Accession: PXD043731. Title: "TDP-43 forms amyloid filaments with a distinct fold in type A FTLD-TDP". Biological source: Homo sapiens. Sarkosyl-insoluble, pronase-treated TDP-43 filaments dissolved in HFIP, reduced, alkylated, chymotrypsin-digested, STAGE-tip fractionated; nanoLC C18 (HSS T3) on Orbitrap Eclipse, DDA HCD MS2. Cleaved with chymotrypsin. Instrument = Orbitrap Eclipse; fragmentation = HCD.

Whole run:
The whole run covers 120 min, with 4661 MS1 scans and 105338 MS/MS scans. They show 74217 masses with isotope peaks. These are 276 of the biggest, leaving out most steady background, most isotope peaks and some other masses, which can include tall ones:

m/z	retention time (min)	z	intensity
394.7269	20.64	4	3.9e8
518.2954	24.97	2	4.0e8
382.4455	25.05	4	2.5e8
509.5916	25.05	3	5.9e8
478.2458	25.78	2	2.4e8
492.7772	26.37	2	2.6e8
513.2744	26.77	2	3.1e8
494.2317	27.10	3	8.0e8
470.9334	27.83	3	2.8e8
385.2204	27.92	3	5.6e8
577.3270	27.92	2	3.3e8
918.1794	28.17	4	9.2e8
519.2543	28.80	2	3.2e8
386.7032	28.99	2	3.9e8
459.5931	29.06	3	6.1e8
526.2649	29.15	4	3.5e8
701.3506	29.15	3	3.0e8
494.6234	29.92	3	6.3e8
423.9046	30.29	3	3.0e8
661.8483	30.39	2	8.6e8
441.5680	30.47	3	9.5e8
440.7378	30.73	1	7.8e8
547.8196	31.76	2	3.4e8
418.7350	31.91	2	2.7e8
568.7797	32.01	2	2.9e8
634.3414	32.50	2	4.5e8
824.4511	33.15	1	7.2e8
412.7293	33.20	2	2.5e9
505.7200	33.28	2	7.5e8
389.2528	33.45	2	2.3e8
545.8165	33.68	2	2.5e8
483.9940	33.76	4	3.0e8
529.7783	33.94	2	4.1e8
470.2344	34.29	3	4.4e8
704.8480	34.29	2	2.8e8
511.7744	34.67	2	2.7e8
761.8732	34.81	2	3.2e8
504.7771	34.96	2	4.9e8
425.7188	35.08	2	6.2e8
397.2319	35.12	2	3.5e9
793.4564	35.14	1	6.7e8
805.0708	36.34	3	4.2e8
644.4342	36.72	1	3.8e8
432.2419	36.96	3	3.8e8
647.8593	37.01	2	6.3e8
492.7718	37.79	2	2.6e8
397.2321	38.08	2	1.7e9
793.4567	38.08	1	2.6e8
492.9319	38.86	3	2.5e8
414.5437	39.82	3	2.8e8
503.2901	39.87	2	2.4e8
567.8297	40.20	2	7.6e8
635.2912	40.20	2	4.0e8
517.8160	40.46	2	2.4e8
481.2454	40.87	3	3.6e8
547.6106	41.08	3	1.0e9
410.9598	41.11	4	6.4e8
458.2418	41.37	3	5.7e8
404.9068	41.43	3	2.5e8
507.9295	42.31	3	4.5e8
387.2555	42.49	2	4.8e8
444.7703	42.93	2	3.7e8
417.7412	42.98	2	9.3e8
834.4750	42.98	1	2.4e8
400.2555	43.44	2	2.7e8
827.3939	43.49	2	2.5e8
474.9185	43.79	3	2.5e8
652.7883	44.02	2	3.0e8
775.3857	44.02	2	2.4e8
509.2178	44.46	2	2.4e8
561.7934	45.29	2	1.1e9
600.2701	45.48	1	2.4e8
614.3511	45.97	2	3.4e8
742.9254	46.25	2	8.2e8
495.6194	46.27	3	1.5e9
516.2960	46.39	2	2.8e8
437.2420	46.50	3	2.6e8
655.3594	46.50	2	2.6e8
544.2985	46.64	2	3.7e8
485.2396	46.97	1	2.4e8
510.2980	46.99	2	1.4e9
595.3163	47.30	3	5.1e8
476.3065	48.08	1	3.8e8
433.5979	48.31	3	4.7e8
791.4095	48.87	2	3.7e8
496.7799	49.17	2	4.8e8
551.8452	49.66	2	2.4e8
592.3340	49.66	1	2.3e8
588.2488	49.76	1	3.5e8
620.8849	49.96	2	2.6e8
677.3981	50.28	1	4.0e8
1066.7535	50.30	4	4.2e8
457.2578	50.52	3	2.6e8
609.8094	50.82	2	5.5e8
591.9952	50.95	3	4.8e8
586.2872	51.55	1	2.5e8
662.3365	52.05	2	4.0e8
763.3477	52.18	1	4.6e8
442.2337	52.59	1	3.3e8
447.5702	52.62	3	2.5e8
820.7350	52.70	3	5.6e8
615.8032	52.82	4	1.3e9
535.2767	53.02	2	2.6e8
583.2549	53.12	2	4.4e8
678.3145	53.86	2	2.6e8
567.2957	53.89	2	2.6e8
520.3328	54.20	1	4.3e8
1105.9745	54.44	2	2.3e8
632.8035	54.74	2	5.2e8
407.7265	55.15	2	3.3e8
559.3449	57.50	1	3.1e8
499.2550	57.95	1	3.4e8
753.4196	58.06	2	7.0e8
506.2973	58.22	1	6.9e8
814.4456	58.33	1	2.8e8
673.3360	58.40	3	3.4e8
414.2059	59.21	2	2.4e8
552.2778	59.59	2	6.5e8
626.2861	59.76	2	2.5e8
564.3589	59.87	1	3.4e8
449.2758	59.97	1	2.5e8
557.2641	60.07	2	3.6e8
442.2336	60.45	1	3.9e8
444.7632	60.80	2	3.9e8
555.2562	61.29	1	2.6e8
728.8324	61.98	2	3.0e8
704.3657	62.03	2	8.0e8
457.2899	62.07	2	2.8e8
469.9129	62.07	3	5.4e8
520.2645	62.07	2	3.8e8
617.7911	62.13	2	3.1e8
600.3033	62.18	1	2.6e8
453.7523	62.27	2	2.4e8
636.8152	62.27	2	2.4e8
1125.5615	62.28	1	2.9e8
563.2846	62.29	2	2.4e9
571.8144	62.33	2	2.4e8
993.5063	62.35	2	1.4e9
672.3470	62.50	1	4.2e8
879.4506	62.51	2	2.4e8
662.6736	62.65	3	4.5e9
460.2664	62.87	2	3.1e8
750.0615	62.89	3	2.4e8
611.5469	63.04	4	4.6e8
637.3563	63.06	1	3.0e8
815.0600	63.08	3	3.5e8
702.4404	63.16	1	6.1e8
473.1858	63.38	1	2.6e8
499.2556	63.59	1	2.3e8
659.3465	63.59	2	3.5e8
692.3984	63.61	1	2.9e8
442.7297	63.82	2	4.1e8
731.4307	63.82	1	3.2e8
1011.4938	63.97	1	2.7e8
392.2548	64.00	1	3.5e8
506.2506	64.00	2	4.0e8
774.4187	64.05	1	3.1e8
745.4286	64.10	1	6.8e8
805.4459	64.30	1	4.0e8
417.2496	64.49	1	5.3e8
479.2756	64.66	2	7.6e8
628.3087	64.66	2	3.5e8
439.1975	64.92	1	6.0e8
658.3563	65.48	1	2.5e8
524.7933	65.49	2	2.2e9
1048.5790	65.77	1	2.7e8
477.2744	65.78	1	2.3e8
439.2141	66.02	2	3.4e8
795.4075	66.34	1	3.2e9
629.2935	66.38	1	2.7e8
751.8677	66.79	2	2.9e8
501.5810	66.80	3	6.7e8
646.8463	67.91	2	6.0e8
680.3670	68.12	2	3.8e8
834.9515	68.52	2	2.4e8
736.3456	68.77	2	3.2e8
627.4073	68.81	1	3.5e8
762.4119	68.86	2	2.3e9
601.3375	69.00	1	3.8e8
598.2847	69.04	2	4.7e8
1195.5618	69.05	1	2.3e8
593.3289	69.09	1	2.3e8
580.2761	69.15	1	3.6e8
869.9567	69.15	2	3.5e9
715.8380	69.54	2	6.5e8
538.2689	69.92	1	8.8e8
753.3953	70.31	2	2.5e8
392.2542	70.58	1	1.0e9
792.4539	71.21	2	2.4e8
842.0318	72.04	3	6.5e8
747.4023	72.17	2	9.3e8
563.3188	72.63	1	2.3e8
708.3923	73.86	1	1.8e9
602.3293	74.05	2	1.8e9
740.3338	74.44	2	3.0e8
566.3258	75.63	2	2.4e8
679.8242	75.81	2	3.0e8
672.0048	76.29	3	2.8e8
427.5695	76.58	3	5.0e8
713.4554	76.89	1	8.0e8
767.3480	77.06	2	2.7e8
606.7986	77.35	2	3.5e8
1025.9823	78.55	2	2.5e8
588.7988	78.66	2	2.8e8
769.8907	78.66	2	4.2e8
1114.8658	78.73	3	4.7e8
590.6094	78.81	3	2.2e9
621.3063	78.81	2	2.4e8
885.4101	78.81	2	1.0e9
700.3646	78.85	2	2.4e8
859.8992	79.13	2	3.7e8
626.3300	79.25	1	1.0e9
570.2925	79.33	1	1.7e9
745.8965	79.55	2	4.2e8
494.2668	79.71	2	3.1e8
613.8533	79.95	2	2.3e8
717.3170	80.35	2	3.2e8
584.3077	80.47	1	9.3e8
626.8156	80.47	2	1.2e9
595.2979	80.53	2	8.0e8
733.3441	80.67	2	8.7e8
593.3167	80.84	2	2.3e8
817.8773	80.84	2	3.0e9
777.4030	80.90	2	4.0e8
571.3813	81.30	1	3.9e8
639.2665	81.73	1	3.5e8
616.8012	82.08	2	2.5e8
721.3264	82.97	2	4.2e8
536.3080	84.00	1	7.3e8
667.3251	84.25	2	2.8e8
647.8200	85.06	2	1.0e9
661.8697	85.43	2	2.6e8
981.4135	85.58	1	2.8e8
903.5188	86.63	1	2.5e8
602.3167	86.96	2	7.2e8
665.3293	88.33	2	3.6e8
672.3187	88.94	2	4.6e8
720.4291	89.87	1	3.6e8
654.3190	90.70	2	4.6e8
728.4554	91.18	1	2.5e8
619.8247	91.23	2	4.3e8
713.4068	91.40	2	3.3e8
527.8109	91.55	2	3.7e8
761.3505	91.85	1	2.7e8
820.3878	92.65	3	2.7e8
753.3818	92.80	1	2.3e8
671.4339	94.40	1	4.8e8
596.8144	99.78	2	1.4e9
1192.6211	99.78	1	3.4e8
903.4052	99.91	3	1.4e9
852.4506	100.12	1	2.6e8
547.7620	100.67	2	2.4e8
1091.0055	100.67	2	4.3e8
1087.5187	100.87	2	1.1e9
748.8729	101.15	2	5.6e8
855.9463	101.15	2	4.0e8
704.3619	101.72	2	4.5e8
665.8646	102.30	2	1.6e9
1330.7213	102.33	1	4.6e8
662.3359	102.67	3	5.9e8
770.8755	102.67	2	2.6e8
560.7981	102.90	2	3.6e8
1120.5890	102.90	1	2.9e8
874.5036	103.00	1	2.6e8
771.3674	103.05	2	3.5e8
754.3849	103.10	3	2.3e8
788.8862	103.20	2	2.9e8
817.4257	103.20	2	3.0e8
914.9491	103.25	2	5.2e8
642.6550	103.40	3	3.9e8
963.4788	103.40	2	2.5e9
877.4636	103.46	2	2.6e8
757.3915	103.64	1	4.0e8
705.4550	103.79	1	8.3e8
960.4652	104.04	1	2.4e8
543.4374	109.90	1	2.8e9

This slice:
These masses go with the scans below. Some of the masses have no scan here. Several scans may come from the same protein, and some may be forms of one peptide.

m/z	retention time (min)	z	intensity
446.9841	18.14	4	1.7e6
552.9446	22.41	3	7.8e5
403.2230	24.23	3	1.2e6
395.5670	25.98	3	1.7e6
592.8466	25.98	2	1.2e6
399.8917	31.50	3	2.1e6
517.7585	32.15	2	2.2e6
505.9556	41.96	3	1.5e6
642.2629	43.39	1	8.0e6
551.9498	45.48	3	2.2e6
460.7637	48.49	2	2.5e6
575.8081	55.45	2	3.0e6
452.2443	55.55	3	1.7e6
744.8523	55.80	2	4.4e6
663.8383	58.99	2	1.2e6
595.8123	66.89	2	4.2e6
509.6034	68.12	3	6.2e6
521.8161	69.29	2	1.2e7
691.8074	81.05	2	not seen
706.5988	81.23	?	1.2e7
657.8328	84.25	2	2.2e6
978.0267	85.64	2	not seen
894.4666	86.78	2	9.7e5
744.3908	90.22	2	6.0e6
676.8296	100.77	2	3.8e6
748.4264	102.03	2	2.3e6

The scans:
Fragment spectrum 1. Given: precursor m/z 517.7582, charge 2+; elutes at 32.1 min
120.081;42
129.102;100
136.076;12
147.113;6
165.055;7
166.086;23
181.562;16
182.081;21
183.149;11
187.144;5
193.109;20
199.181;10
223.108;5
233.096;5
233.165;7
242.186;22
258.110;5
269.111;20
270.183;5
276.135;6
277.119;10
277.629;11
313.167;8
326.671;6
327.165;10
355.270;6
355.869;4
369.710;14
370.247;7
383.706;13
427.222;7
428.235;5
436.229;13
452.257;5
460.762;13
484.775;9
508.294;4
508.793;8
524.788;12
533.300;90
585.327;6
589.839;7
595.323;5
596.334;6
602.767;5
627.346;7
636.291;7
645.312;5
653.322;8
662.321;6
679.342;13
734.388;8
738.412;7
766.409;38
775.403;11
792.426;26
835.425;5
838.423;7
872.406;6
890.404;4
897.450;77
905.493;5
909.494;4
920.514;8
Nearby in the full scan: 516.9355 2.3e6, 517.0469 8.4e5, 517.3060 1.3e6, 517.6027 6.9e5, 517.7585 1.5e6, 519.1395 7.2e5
Peptide matches:
#1 HMERVISY (99%)
Source protein: GTP-binding protein Rheb (RHEB, Q15382)
Peaks accounted for: 182.081 = y1, 897.450 = y7, 269.111 = b2, 277.629 = b4++, 653.322 = b5, 327.165 = b5++, 766.409 = b6, 383.706 = b6++, 427.222 = b7++, 636.291 = b5-NH3, 835.425 = b7-H2O, 738.412 = a6, 136.076 = imm Y

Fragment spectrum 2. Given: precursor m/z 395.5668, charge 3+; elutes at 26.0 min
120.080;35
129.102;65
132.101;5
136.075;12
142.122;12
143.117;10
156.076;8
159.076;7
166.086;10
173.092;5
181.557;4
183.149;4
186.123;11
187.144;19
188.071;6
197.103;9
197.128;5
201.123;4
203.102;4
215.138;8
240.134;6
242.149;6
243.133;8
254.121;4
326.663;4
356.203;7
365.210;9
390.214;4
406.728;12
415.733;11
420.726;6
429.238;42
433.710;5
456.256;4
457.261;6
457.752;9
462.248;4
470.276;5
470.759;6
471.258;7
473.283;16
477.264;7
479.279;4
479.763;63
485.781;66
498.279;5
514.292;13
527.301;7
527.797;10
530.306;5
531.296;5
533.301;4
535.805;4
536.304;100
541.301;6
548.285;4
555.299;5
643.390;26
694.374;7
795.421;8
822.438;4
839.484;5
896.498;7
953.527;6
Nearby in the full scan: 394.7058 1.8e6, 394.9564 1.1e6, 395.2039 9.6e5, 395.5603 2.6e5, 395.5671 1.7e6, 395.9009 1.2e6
Peptide matches:
#1 ITGGGRGIGRQL (98%)
Source protein: Short-chain dehydrogenase/reductase 3 (DHRS3, O75911)
Peaks accounted for: 132.101 = y1, 473.283 = y4, 643.390 = y6, 485.781 = y10++, 536.304 = y11++, 215.138 = b2, 527.301 = b11++, 242.149 = y2-H2O, 243.133 = y2-NH3, 456.256 = y4-NH3, 839.484 = y8-NH3, 896.498 = y9-NH3, 953.527 = y10-NH3, 477.264 = y10-NH3++, 527.797 = y11-NH3++, 197.128 = b2-H2O, 187.144 = a2

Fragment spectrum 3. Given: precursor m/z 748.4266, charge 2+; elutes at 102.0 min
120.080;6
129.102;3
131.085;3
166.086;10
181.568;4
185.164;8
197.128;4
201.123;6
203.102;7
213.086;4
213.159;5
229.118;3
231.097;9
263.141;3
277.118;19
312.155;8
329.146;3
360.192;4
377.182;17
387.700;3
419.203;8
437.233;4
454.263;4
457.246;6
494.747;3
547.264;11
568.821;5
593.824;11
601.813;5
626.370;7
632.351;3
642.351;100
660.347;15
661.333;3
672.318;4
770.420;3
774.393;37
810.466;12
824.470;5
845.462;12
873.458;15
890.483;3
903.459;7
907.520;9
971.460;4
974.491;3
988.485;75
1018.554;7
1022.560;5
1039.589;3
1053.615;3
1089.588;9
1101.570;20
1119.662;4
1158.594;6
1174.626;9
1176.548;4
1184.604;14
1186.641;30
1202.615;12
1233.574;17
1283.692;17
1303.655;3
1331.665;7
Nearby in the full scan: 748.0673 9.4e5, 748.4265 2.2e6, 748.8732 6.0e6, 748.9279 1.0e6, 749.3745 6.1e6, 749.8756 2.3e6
Peptide matches:
#1 VLPPAC[Carbamidomethyl]VRLLPGGF (90%)
Source protein: Diacylglycerol kinase theta (DGKQ, P52824)
Peaks accounted for: 166.086 = y1, 377.182 = y4, 1018.554 = y9, 1089.588 = y10, 1186.641 = y11, 593.824 = y11++, 1283.692 = y12, 642.351 = y12++, 213.159 = b2, 1119.662 = b10, 185.164 = a2, 120.080 = imm F
Likely interfering peptide: RFDGALNVDLTEF, charge 2, m/z 748.87; its peaks: 419.203 = b3, 547.264 = b5, 660.347 = b6, 774.393 = b7, 873.458 = b8, 988.485 = b9, 1101.570 = b10, 1202.615 = b11, 1331.665 = b12

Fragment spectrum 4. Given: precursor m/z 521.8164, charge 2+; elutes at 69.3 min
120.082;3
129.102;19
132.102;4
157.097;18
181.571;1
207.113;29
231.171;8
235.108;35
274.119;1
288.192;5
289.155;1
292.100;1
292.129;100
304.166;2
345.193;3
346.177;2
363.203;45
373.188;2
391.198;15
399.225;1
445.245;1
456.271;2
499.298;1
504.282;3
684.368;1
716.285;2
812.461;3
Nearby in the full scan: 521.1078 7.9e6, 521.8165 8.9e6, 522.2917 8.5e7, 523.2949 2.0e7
Peptide matches:
#1 [Acetyl]-ASLDRVKVL (80%)
#2 RWRQGKVL (10%)
The evidence is split between these peptides.
Source protein: Rab-like protein 3 (RABL3, Q5HYI8), if the peptide is right
Peaks accounted for, assuming the first: 132.102 = y1, 231.171 = y2, 684.368 = b6, 812.461 = b7, 456.271 = b8++

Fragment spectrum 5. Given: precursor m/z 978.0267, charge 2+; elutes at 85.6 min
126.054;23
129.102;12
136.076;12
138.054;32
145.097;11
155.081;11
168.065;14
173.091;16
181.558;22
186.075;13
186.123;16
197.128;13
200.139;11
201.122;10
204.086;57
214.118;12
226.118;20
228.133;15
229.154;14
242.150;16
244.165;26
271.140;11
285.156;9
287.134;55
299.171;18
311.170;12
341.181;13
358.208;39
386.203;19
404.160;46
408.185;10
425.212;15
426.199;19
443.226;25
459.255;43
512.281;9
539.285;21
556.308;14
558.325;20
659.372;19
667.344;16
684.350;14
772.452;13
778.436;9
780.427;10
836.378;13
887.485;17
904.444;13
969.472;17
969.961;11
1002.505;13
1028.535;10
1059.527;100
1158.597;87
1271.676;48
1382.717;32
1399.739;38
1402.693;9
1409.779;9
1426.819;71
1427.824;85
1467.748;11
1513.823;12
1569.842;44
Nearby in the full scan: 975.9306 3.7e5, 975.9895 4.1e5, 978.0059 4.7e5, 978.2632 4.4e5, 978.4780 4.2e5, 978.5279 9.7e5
Peptide matches:
#1 TANVGIQIVGDDLTVTNPK (99%)
Source protein: Gamma-enolase (ENO2, P09104)
Peaks accounted for: 244.165 = y2, 358.208 = y3, 459.255 = y4, 558.325 = y5, 659.372 = y6, 772.452 = y7, 887.485 = y8, 1002.505 = y9, 1059.527 = y10, 1158.597 = y11, 1271.676 = y12, 1399.739 = y13, 1569.842 = y15, 173.091 = b2, 287.134 = b3, 386.203 = b4, 443.226 = b5, 556.308 = b6, 129.102 = y1-H2O, 341.181 = y3-NH3, 1382.717 = y13-NH3, 155.081 = b2-H2O, 425.212 = b5-H2O, 426.199 = b5-NH3, 539.285 = b6-NH3, 667.344 = b7-NH3, 780.427 = b8-NH3, 145.097 = a2, 186.123 = internal NV-CO, 201.122 = internal TV, 214.118 = internal NV, 242.150 = internal IQ, 271.140 = internal NVG, 285.156 = internal ANV, 299.171 = internal GIQ

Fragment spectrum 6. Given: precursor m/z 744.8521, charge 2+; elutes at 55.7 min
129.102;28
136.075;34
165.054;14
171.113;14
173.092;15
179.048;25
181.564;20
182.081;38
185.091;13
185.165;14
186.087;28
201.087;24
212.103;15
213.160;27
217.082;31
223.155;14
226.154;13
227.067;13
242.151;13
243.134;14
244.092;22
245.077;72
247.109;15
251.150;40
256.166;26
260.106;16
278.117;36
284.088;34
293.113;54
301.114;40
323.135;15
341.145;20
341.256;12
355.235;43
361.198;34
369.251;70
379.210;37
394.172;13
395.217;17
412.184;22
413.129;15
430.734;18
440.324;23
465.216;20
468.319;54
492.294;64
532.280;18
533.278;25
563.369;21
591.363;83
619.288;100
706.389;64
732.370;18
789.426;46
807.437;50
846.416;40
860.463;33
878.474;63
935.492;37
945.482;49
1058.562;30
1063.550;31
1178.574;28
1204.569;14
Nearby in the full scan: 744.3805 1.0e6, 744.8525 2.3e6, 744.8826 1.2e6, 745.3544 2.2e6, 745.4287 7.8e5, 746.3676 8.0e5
Peptide matches:
#1 HLQLVDTAGQDEY (99%)
Source protein: GTP-binding protein Rheb (RHEB, Q15382)
Peaks accounted for: 182.081 = y1, 251.150 = b2, 379.210 = b3, 492.294 = b4, 591.363 = b5, 706.389 = b6, 807.437 = b7, 878.474 = b8, 935.492 = b9, 1063.550 = b10, 532.280 = b10++, 1178.574 = b11, 293.113 = y2-H2O, 361.198 = b3-H2O, 789.426 = b7-H2O, 395.217 = b7-H2O++, 860.463 = b8-H2O, 430.734 = b8-H2O++, 223.155 = a2, 563.369 = a5, 173.092 = internal TA, 185.165 = internal LV-CO, 186.087 = internal GQ, 213.160 = internal LV, 217.082 = internal DT, 227.067 = internal DE-H2O, 242.151 = internal LQ, 244.092 = internal QD, 245.077 = internal DE, 301.114 = internal GQD, 355.235 = internal LQL, 136.075 = imm Y

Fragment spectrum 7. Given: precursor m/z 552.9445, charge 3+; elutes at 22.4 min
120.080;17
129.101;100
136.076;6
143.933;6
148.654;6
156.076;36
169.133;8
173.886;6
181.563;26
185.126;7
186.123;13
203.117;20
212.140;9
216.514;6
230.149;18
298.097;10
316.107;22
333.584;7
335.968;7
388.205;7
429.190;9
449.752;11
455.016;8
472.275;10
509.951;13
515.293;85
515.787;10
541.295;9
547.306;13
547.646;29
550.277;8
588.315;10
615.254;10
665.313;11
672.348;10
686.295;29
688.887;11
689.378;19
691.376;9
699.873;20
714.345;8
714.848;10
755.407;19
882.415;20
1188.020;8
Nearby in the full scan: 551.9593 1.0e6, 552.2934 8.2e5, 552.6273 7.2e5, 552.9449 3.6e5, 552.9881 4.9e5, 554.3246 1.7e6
Peptide matches:
#1 TKVGKTC[Carbamidomethyl]PVAGEIC[Carbamidomethyl]H (99%)
Source protein: Small G protein signaling modulator 2 (SGSM2, O43147)
Peaks accounted for: 156.076 = y1, 316.107 = y2, 429.190 = y3, 615.254 = y5, 686.295 = y6, 882.415 = y8, 714.345 = y13++, 230.149 = b2, 388.205 = b7++, 298.097 = y2-H2O, 212.140 = b2-H2O, 541.295 = b11-H2O++, 714.848 = y13++ isotope

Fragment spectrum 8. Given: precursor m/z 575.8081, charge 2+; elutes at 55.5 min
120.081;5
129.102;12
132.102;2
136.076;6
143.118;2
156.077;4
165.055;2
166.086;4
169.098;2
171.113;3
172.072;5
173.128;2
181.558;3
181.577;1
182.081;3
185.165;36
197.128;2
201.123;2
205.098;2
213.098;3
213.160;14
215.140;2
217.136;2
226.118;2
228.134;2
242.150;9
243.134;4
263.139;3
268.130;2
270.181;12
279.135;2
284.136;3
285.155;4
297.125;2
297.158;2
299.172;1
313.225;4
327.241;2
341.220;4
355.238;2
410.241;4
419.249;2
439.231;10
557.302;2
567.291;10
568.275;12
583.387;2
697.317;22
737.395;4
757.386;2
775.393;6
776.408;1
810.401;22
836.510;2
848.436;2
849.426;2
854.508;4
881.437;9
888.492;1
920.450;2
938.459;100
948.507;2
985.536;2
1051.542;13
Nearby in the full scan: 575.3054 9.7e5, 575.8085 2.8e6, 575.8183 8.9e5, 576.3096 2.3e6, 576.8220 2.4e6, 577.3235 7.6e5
Peptide matches:
#1 VLGALEETRY (99%)
Source protein: Diacylglycerol kinase theta (DGKQ, P52824)
Peaks accounted for: 182.081 = y1, 439.231 = y3, 568.275 = y4, 697.317 = y5, 810.401 = y6, 881.437 = y7, 938.459 = y8, 1051.542 = y9, 213.160 = b2, 270.181 = b3, 341.220 = b4, 920.450 = y8-H2O, 185.165 = a2, 313.225 = a4, 567.291 = parent-NH3++, 143.118 = internal LG-CO, 171.113 = internal LG, 215.140 = internal LE-CO, 242.150 = internal LGA, 243.134 = internal LE, 136.076 = imm Y

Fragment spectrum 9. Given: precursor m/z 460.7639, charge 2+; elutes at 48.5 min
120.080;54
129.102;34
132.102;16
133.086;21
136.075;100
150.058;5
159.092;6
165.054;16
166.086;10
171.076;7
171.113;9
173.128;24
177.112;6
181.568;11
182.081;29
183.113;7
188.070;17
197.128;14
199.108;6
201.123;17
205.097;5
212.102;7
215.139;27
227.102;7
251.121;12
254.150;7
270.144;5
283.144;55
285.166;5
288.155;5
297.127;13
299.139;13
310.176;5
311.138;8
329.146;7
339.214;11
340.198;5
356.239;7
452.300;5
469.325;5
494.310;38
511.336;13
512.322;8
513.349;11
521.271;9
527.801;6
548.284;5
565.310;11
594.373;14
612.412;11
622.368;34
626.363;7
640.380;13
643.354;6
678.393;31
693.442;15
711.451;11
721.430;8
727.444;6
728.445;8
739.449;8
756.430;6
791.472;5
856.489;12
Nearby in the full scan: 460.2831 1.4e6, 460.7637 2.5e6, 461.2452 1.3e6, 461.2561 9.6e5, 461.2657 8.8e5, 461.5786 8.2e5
Peptide matches:
#1 ELLRQVY (98%)
Source protein: Small G protein signaling modulator 2 (SGSM2, O43147)
Peaks accounted for: 182.081 = y1, 565.310 = y4, 678.393 = y5, 791.472 = y6, 512.322 = b4, 640.380 = b5, 739.449 = b6, 548.284 = y4-NH3, 494.310 = b4-H2O, 622.368 = b5-H2O, 721.430 = b6-H2O, 215.139 = a2, 711.451 = a6, 511.336 = internal LLRQ, 136.075 = imm Y

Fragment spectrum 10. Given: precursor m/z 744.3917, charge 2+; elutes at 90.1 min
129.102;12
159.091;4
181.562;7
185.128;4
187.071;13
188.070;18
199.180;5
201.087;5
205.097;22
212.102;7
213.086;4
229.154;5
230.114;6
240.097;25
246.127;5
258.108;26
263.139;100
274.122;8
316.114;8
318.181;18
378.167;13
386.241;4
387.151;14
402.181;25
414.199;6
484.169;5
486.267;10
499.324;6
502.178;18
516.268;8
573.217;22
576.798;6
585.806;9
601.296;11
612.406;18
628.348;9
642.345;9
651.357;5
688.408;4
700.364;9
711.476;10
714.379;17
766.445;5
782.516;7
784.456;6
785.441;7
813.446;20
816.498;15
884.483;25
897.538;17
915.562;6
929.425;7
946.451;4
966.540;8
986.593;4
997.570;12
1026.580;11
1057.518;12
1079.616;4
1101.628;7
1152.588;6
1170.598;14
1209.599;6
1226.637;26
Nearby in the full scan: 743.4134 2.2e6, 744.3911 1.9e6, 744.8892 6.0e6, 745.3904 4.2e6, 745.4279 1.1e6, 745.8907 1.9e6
Peptide matches:
#1 [Acetyl]-GSAEDAVKEKLLW (99%)
Source protein: Small G protein signaling modulator 2 (SGSM2, O43147)
Peaks accounted for: 205.097 = y1, 318.181 = y2, 688.408 = y5, 816.498 = y6, 915.562 = y7, 986.593 = y8, 1101.628 = y9, 651.357 = y11++, 187.071 = b2, 258.108 = b3, 387.151 = b4, 502.178 = b5, 573.217 = b6, 929.425 = b9, 1057.518 = b10, 1170.598 = b11, 585.806 = b11++, 642.345 = b12++, 240.097 = b3-H2O, 484.169 = b5-H2O, 1152.588 = b11-H2O, 576.798 = b11-H2O++, 230.114 = a3, 316.114 = internal AED, 386.241 = internal KEK, 499.324 = internal KEKL, 159.091 = imm W
Likely interfering peptide: NSGKVDIVAINDPF, charge 2, m/z 744.89; its peaks: 263.139 = y2, 378.167 = y3, 486.267 = b5, 601.296 = b6, 714.379 = b7, 813.446 = b8, 884.483 = b9, 997.570 = b10, 1226.637 = b12

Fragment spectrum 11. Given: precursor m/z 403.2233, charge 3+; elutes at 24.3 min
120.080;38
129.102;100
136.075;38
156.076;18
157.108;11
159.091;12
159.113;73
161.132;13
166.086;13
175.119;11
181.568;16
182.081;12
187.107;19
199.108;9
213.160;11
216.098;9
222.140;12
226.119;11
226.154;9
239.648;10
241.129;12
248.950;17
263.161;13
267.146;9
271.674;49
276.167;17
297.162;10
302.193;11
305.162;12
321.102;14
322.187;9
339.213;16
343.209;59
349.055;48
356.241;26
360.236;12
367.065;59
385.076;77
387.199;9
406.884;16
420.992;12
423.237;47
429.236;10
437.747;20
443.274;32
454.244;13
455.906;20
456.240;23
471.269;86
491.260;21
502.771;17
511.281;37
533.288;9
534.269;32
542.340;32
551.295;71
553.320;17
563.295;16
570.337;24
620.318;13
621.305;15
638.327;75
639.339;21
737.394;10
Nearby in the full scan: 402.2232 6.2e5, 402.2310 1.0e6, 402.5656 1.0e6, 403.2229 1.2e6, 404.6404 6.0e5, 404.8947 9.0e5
Peptide matches:
#1 SVRQVSQTRF (99%)
Source protein: Diacylglycerol kinase theta (DGKQ, P52824)
Peaks accounted for: 166.086 = y1, 322.187 = y2, 423.237 = y3, 551.295 = y4, 638.327 = y5, 737.394 = y6, 511.281 = y8++, 187.107 = b2, 343.209 = b3, 471.269 = b4, 570.337 = b5, 305.162 = y2-NH3, 533.288 = y4-H2O, 534.269 = y4-NH3, 267.146 = y4-H2O++, 620.318 = y5-H2O, 621.305 = y5-NH3, 502.771 = y8-NH3++, 454.244 = b4-NH3, 159.113 = a2, 443.274 = a4, 542.340 = a5, 216.098 = internal SQ, 120.080 = imm F

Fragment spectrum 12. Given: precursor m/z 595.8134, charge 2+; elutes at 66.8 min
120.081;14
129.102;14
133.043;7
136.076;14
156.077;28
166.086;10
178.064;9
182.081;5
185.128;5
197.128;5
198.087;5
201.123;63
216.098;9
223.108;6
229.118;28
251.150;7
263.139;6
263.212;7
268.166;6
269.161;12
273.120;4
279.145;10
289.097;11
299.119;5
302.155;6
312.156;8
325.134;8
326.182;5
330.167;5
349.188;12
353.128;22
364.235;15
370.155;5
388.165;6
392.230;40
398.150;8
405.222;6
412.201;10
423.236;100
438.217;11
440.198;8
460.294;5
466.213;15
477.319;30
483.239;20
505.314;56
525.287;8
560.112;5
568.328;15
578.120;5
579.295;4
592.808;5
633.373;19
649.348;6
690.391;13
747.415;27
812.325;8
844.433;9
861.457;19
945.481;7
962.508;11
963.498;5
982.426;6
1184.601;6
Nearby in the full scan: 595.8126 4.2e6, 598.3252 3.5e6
Peptide matches:
#1 DLTNGGPLPGLH (99%)
Source protein: Diacylglycerol kinase theta (DGKQ, P52824)
Peaks accounted for: 156.077 = y1, 269.161 = y2, 326.182 = y3, 423.236 = y4, 633.373 = y6, 690.391 = y7, 747.415 = y8, 861.457 = y9, 962.508 = y10, 229.118 = b2, 330.167 = b3, 251.150 = y2-H2O, 405.222 = y4-H2O, 844.433 = y9-NH3, 945.481 = y10-NH3, 312.156 = b3-H2O, 201.123 = a2, 198.087 = internal TN-H2O, 216.098 = internal TN, 268.166 = internal GPL, 273.120 = internal TNG

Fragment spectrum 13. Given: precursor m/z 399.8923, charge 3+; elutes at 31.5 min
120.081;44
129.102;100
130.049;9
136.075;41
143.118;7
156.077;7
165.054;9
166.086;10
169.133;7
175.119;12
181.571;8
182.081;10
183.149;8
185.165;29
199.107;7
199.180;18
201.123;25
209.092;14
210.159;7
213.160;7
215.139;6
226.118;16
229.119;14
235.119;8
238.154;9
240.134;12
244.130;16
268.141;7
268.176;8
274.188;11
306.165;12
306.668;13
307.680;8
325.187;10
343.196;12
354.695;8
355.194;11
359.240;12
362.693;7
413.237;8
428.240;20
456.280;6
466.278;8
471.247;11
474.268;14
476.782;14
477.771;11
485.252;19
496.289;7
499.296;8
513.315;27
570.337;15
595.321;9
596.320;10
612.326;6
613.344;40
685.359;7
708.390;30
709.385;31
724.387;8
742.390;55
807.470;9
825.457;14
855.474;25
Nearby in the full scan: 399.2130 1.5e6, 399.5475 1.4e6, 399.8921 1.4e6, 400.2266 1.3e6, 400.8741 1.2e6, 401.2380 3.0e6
Peptide matches:
#1 DKVIEKRYF (99%)
Source protein: Rab-like protein 3 (RABL3, Q5HYI8)
Peaks accounted for: 166.086 = y1, 485.252 = y3, 613.344 = y4, 742.390 = y5, 855.474 = y6, 428.240 = y6++, 477.771 = y7++, 244.130 = b2, 343.196 = b3, 456.280 = b4, 596.320 = y4-NH3, 724.387 = y5-H2O, 362.693 = y5-H2O++, 226.118 = b2-H2O, 325.187 = b3-H2O, 120.081 = imm F, 136.075 = imm Y

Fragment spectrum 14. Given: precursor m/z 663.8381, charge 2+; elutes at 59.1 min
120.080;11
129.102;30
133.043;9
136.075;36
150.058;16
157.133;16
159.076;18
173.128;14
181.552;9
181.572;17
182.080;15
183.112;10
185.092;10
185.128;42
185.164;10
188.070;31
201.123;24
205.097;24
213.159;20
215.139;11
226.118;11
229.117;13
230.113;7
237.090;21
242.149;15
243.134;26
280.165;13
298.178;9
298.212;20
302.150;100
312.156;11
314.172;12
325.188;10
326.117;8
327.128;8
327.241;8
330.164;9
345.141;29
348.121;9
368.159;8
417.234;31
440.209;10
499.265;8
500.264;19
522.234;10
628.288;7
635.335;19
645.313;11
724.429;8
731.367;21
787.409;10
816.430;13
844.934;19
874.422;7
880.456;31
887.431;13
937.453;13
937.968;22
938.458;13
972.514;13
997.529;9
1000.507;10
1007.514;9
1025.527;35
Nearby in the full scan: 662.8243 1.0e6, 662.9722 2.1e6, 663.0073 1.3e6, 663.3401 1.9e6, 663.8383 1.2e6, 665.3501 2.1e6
Peptide matches:
#1 KATPVQVDGEPW (90%)
Source protein: Diacylglycerol kinase theta (DGKQ, P52824)
Peaks accounted for: 205.097 = y1, 302.150 = y2, 724.429 = b7, 1025.527 = b10, 183.112 = b2-NH3, 1007.514 = b10-H2O, 997.529 = a10

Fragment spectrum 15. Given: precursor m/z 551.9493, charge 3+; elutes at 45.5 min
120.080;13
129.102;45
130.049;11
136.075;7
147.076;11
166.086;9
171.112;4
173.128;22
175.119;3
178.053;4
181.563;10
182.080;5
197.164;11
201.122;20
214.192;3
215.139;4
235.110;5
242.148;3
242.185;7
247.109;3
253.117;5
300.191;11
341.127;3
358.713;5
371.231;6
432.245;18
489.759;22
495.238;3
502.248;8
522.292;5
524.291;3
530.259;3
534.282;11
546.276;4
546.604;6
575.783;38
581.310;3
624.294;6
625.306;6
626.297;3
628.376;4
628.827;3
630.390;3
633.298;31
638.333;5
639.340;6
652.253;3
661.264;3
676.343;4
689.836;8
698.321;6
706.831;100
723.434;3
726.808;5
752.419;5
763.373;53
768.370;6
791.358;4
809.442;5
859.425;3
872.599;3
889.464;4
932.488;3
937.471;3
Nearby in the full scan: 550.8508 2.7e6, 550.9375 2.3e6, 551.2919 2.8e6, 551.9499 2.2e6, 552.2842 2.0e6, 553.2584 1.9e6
Peptide matches:
#1 KIFDGDDAVRRSQF (99%)
Source protein: Diacylglycerol kinase theta (DGKQ, P52824)
Peaks accounted for: 166.086 = y1, 432.245 = y7++, 489.759 = y8++, 575.783 = y10++, 633.298 = y11++, 706.831 = y12++, 763.373 = y13++, 242.185 = b2, 791.358 = b7, 624.294 = y11-H2O++, 698.321 = y12-NH3++, 628.827 = b11-NH3++, 214.192 = a2, 546.276 = parent-NH3+++, 171.112 = internal AV, 120.080 = imm F

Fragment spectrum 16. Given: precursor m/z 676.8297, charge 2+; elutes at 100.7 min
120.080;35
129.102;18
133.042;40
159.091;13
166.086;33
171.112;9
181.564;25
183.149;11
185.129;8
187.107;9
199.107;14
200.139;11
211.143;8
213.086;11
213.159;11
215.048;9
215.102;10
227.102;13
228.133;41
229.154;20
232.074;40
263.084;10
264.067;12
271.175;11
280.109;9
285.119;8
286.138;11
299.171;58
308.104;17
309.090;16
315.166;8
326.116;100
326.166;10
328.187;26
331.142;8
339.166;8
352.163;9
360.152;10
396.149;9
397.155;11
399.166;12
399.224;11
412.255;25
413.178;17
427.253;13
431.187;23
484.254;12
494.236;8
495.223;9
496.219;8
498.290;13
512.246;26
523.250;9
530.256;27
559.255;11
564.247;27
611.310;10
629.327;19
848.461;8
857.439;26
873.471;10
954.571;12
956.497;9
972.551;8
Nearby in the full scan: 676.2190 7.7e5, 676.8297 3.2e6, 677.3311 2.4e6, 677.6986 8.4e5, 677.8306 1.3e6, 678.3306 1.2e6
Peptide matches:
#1 SSQGAVVLDVAC[Carbamidomethyl]F (99%)
Source protein: Diacylglycerol kinase theta (DGKQ, P52824)
Peaks accounted for: 166.086 = y1, 326.116 = y2, 397.155 = y3, 496.219 = y4, 360.152 = b4, 431.187 = b5, 530.256 = b6, 629.327 = b7, 857.439 = b9, 956.497 = b10, 308.104 = y2-H2O, 285.119 = b3-H2O, 413.178 = b5-H2O, 512.246 = b6-H2O, 611.310 = b7-H2O, 228.133 = internal GAV, 286.138 = internal DVA, 328.187 = internal VLD, 331.142 = internal VAC[Carbamidomethyl], 399.224 = internal LDVA, 427.253 = internal VVLD, 120.080 = imm F, 133.042 = imm C(cam)

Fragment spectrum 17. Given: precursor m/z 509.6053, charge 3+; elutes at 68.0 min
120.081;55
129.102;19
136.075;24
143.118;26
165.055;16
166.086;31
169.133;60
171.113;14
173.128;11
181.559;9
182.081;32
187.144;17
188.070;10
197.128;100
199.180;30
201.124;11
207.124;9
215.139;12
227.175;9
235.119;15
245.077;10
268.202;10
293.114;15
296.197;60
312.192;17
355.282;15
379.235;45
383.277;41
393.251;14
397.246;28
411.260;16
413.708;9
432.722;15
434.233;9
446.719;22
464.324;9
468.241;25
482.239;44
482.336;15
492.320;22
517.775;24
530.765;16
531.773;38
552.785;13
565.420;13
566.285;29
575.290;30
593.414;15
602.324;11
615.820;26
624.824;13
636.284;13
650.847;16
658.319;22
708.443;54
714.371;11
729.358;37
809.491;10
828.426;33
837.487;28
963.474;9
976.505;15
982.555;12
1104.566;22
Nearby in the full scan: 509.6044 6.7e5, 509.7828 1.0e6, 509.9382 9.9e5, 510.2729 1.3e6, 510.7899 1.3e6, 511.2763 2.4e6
Peptide matches:
#1 VAESRDVAPHVSLF (95%)
Source protein: Diacylglycerol kinase theta (DGKQ, P52824)
Peaks accounted for: 166.086 = y1, 714.371 = y13++, 171.113 = b2, 658.319 = b6, 828.426 = b8, 531.773 = b10++, 624.824 = b12++, 615.820 = b12-H2O++, 143.118 = a2, 120.081 = imm F

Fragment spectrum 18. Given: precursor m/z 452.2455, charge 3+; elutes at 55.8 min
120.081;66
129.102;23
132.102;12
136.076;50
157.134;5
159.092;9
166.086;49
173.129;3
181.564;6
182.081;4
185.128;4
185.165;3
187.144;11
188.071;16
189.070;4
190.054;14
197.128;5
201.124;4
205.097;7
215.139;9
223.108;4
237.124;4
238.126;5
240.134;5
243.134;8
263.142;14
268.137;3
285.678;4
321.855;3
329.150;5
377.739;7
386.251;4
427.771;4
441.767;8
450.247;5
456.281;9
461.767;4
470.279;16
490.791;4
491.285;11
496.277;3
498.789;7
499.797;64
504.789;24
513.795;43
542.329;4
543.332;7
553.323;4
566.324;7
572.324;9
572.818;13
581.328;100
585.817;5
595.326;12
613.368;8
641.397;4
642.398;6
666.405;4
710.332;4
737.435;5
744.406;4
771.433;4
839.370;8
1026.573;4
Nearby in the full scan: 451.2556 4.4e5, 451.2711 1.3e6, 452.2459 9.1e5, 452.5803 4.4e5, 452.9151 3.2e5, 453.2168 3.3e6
Peptide matches:
#1 RSGIRIAQGSYF (99%)
Source protein: Diacylglycerol kinase theta (DGKQ, P52824)
Peaks accounted for: 166.086 = y1, 329.150 = y2, 285.678 = b5++, 377.739 = b7++, 441.767 = b8++, 470.279 = b9++, 1026.573 = b10, 513.795 = b10++, 595.326 = b11++, 553.323 = b5-NH3, 666.405 = b6-NH3, 461.767 = b9-NH3++, 504.789 = b10-H2O++, 120.081 = imm F, 136.076 = imm Y

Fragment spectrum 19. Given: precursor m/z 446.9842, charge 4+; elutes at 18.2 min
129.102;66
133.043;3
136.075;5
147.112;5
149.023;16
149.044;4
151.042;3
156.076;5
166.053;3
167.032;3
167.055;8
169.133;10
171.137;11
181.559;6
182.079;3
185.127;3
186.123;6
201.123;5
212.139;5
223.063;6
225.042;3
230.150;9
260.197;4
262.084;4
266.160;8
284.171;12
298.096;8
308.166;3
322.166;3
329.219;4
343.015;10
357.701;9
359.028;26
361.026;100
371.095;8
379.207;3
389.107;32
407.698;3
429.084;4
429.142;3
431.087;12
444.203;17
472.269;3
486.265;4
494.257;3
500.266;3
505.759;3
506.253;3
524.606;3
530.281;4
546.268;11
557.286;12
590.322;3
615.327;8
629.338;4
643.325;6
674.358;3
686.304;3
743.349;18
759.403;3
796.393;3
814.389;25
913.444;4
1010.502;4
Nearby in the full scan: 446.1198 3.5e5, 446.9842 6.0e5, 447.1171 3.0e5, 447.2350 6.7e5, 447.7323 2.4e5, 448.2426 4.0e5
Relative to scan 7, the neutral mass is about 128.10 Da heavier. Shared peaks include that scan's b2. Shifted by that mass: scan 7's y1 to 284.171 (y2 here), y2 to 444.203 (y3 here), y3 to 557.286 (y4 here), y5 to 743.349 (y6 here), y6 to 814.389 (y7 here).
Peptide matches:
#1 TKVGKTC[Carbamidomethyl]PVAGEIC[Carbamidomethyl]HK (99%)
Source protein: Small G protein signaling modulator 2 (SGSM2, O43147)
Peaks accounted for: 147.112 = y1, 284.171 = y2, 444.203 = y3, 557.286 = y4, 743.349 = y6, 814.389 = y7, 407.698 = y7++, 913.444 = y8, 1010.502 = y9, 505.759 = y9++, 230.150 = b2, 329.219 = b3, 486.265 = b9++, 129.102 = y1-H2O, 266.160 = y2-H2O, 212.139 = b2-H2O, 379.207 = b7-H2O++, 133.043 = imm C(cam)

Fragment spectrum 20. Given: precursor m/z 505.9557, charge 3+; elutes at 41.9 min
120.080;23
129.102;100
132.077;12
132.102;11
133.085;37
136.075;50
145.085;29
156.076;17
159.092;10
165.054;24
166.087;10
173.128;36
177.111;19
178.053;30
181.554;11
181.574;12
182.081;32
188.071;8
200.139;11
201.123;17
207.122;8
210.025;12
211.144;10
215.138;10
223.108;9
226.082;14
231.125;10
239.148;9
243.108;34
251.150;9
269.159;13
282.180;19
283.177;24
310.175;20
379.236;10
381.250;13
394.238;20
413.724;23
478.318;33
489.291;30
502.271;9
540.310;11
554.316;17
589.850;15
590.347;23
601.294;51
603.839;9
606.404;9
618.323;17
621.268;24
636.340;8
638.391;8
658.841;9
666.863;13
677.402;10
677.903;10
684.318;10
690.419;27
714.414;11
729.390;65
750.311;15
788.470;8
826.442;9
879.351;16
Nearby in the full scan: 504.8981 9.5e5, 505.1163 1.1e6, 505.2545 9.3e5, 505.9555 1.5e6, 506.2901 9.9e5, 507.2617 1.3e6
Peptide matches:
#1 SIREDKPPLAVKY (99%)
Source protein: Plexin-D1 (PLXND1, Q9Y4D7)
Peaks accounted for: 182.081 = y1, 310.175 = y2, 690.419 = y6, 394.238 = y7++, 201.123 = b2, 601.294 = b5, 729.390 = b6, 826.442 = b7, 413.724 = b7++, 554.316 = b10++, 603.839 = b11++, 173.128 = a2, 282.180 = internal PLA, 379.236 = internal PPLA, 381.250 = internal PLAV, 136.075 = imm Y

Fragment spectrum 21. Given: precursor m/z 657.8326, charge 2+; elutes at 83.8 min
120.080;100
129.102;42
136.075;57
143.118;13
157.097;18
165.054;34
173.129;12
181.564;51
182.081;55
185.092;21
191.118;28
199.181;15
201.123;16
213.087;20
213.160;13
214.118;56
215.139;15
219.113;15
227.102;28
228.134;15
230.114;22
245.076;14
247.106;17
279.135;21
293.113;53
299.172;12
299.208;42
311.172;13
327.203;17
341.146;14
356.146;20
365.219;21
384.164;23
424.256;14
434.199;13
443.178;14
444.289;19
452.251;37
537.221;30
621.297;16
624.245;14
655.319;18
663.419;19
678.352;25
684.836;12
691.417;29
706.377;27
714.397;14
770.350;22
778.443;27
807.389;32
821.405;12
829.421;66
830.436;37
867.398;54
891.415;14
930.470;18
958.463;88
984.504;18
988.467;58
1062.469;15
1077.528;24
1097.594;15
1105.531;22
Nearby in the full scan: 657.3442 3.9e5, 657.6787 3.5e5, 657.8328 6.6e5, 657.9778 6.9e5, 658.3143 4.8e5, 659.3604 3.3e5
Peptide matches:
#1 VGGLPPGLSPEEY (99%)
Source protein: Diacylglycerol kinase theta (DGKQ, P52824)
Peaks accounted for: 182.081 = y1, 537.221 = y4, 624.245 = y5, 891.415 = y8, 988.467 = y9, 157.097 = b2, 214.118 = b3, 327.203 = b4, 424.256 = b5, 691.417 = b8, 778.443 = b9, 293.113 = y2-H2O, 129.102 = a2, 299.208 = a4, 663.419 = a8, 228.134 = internal GGL, 356.146 = internal PEE, 365.219 = internal GLPP, 443.178 = internal SPEE, 452.251 = internal PPGLS, 136.075 = imm Y

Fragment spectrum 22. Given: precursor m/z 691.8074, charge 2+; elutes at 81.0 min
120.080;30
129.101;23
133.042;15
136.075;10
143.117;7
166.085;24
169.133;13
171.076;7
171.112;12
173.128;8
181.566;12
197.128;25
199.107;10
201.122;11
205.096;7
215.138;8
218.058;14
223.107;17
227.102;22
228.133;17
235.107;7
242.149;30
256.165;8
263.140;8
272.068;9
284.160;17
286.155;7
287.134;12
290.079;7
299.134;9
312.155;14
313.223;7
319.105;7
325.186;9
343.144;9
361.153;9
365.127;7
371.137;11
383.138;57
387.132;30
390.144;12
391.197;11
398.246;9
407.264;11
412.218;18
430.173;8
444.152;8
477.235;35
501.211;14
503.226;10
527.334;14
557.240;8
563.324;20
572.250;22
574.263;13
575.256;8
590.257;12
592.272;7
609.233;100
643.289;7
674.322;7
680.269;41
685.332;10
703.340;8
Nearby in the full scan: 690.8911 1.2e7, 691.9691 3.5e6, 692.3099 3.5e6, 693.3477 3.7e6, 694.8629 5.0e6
Peptide matches:
#1 SLC[Carbamidomethyl]SAALAPEC[Carbamidomethyl]GF (99%)
Source protein: Diacylglycerol kinase theta (DGKQ, P52824)
Peaks accounted for: 166.085 = y1, 223.107 = y2, 383.138 = y3, 609.233 = y5, 680.269 = y6, 201.122 = b2, 361.153 = b3, 590.257 = b6, 703.340 = b7, 205.096 = y2-H2O, 365.127 = y3-H2O, 343.144 = b3-H2O, 430.173 = b4-H2O, 501.211 = b5-H2O, 572.250 = b6-H2O, 685.332 = b7-H2O, 173.128 = a2, 256.165 = internal AAL, 319.105 = internal C[Carbamidomethyl]SA, 387.132 = internal PEC[Carbamidomethyl], 390.144 = internal C[Carbamidomethyl]SAA, 444.152 = internal PEC[Carbamidomethyl]G, 120.080 = imm F, 133.042 = imm C(cam)

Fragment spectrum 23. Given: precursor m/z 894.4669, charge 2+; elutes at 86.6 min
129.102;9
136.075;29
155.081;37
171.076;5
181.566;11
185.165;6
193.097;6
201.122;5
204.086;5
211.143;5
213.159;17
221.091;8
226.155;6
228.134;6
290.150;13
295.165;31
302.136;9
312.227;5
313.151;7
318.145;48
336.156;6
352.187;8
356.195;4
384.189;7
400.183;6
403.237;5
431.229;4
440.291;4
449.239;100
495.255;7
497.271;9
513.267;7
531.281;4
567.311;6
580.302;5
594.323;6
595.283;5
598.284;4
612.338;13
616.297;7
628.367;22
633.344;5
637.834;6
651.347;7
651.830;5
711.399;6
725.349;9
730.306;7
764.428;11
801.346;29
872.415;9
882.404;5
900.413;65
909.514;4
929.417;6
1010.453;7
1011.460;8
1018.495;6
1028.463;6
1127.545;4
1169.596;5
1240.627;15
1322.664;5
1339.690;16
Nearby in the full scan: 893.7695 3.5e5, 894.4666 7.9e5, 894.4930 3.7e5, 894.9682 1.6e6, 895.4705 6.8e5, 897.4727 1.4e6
Peptide matches:
#1 VLVQPKEDMEAVPGYL (99%)
Source protein: Small G protein signaling modulator 2 (SGSM2, O43147)
Peaks accounted for: 295.165 = y2, 352.187 = y3, 449.239 = y4, 213.159 = b2, 312.227 = b3, 440.291 = b4, 909.514 = b8, 1169.596 = b10, 1240.627 = b11, 1339.690 = b12, 431.229 = y4-H2O, 1322.664 = b12-NH3, 185.165 = a2, 318.145 = internal PGY, 730.306 = internal PKEDME, 136.075 = imm Y

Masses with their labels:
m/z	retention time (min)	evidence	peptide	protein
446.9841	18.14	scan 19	TKVGKTC[Carbamidomethyl]PVAGEIC[Carbamidomethyl]HK	SGSM2
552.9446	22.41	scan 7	TKVGKTC[Carbamidomethyl]PVAGEIC[Carbamidomethyl]H	SGSM2
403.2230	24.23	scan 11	SVRQVSQTRF	DGKQ
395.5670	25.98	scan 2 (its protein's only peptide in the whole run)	ITGGGRGIGRQL	DHRS3 (rests on one peptide)
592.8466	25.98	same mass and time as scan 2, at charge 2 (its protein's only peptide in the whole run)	ITGGGRGIGRQL	DHRS3 (rests on one peptide)
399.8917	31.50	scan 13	DKVIEKRYF	RABL3
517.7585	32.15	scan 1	HMERVISY	RHEB
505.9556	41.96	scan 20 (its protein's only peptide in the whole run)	SIREDKPPLAVKY	PLXND1 (rests on one peptide)
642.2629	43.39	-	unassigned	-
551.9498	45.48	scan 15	KIFDGDDAVRRSQF	DGKQ
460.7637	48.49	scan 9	ELLRQVY	SGSM2
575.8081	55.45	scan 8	VLGALEETRY	DGKQ
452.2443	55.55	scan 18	RSGIRIAQGSYF	DGKQ
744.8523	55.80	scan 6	HLQLVDTAGQDEY	RHEB
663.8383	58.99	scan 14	KATPVQVDGEPW	DGKQ
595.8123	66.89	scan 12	DLTNGGPLPGLH	DGKQ
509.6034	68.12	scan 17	VAESRDVAPHVSLF	DGKQ
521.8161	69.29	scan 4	[Acetyl]-ASLDRVKVL (uncertain)	RABL3, if the peptide is right
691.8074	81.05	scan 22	SLC[Carbamidomethyl]SAALAPEC[Carbamidomethyl]GF	DGKQ
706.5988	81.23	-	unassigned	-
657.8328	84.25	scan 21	VGGLPPGLSPEEY	DGKQ
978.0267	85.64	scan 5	TANVGIQIVGDDLTVTNPK	ENO2
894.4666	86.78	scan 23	VLVQPKEDMEAVPGYL	SGSM2
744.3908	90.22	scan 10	[Acetyl]-GSAEDAVKEKLLW	SGSM2
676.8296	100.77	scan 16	SSQGAVVLDVAC[Carbamidomethyl]F	DGKQ
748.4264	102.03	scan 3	VLPPAC[Carbamidomethyl]VRLLPGGF	DGKQ

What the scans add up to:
- Scans 1 and 6: 2 peptides of GTP-binding protein Rheb (RHEB, Q15382). These scans cover residues 55-67 and 124-131 of its 184 residues.
- Scans 3, 8, 11, 12, 14, 15, 16, 17, 18, 21 and 22: 11 peptides of Diacylglycerol kinase theta (DGKQ, P52824). These scans cover residues 224-236, 243-256, 301-314, 478-487, 489-515, 537-549, 620-631, 653-662, 866-877 and 883-894 of its 942 residues.
- Scans 7, 9, 10, 19 and 23: 5 peptides of Small G protein signaling modulator 2 (SGSM2, O43147). These scans cover residues 2-14, 73-88, 265-280 and 557-563 of its 1006 residues.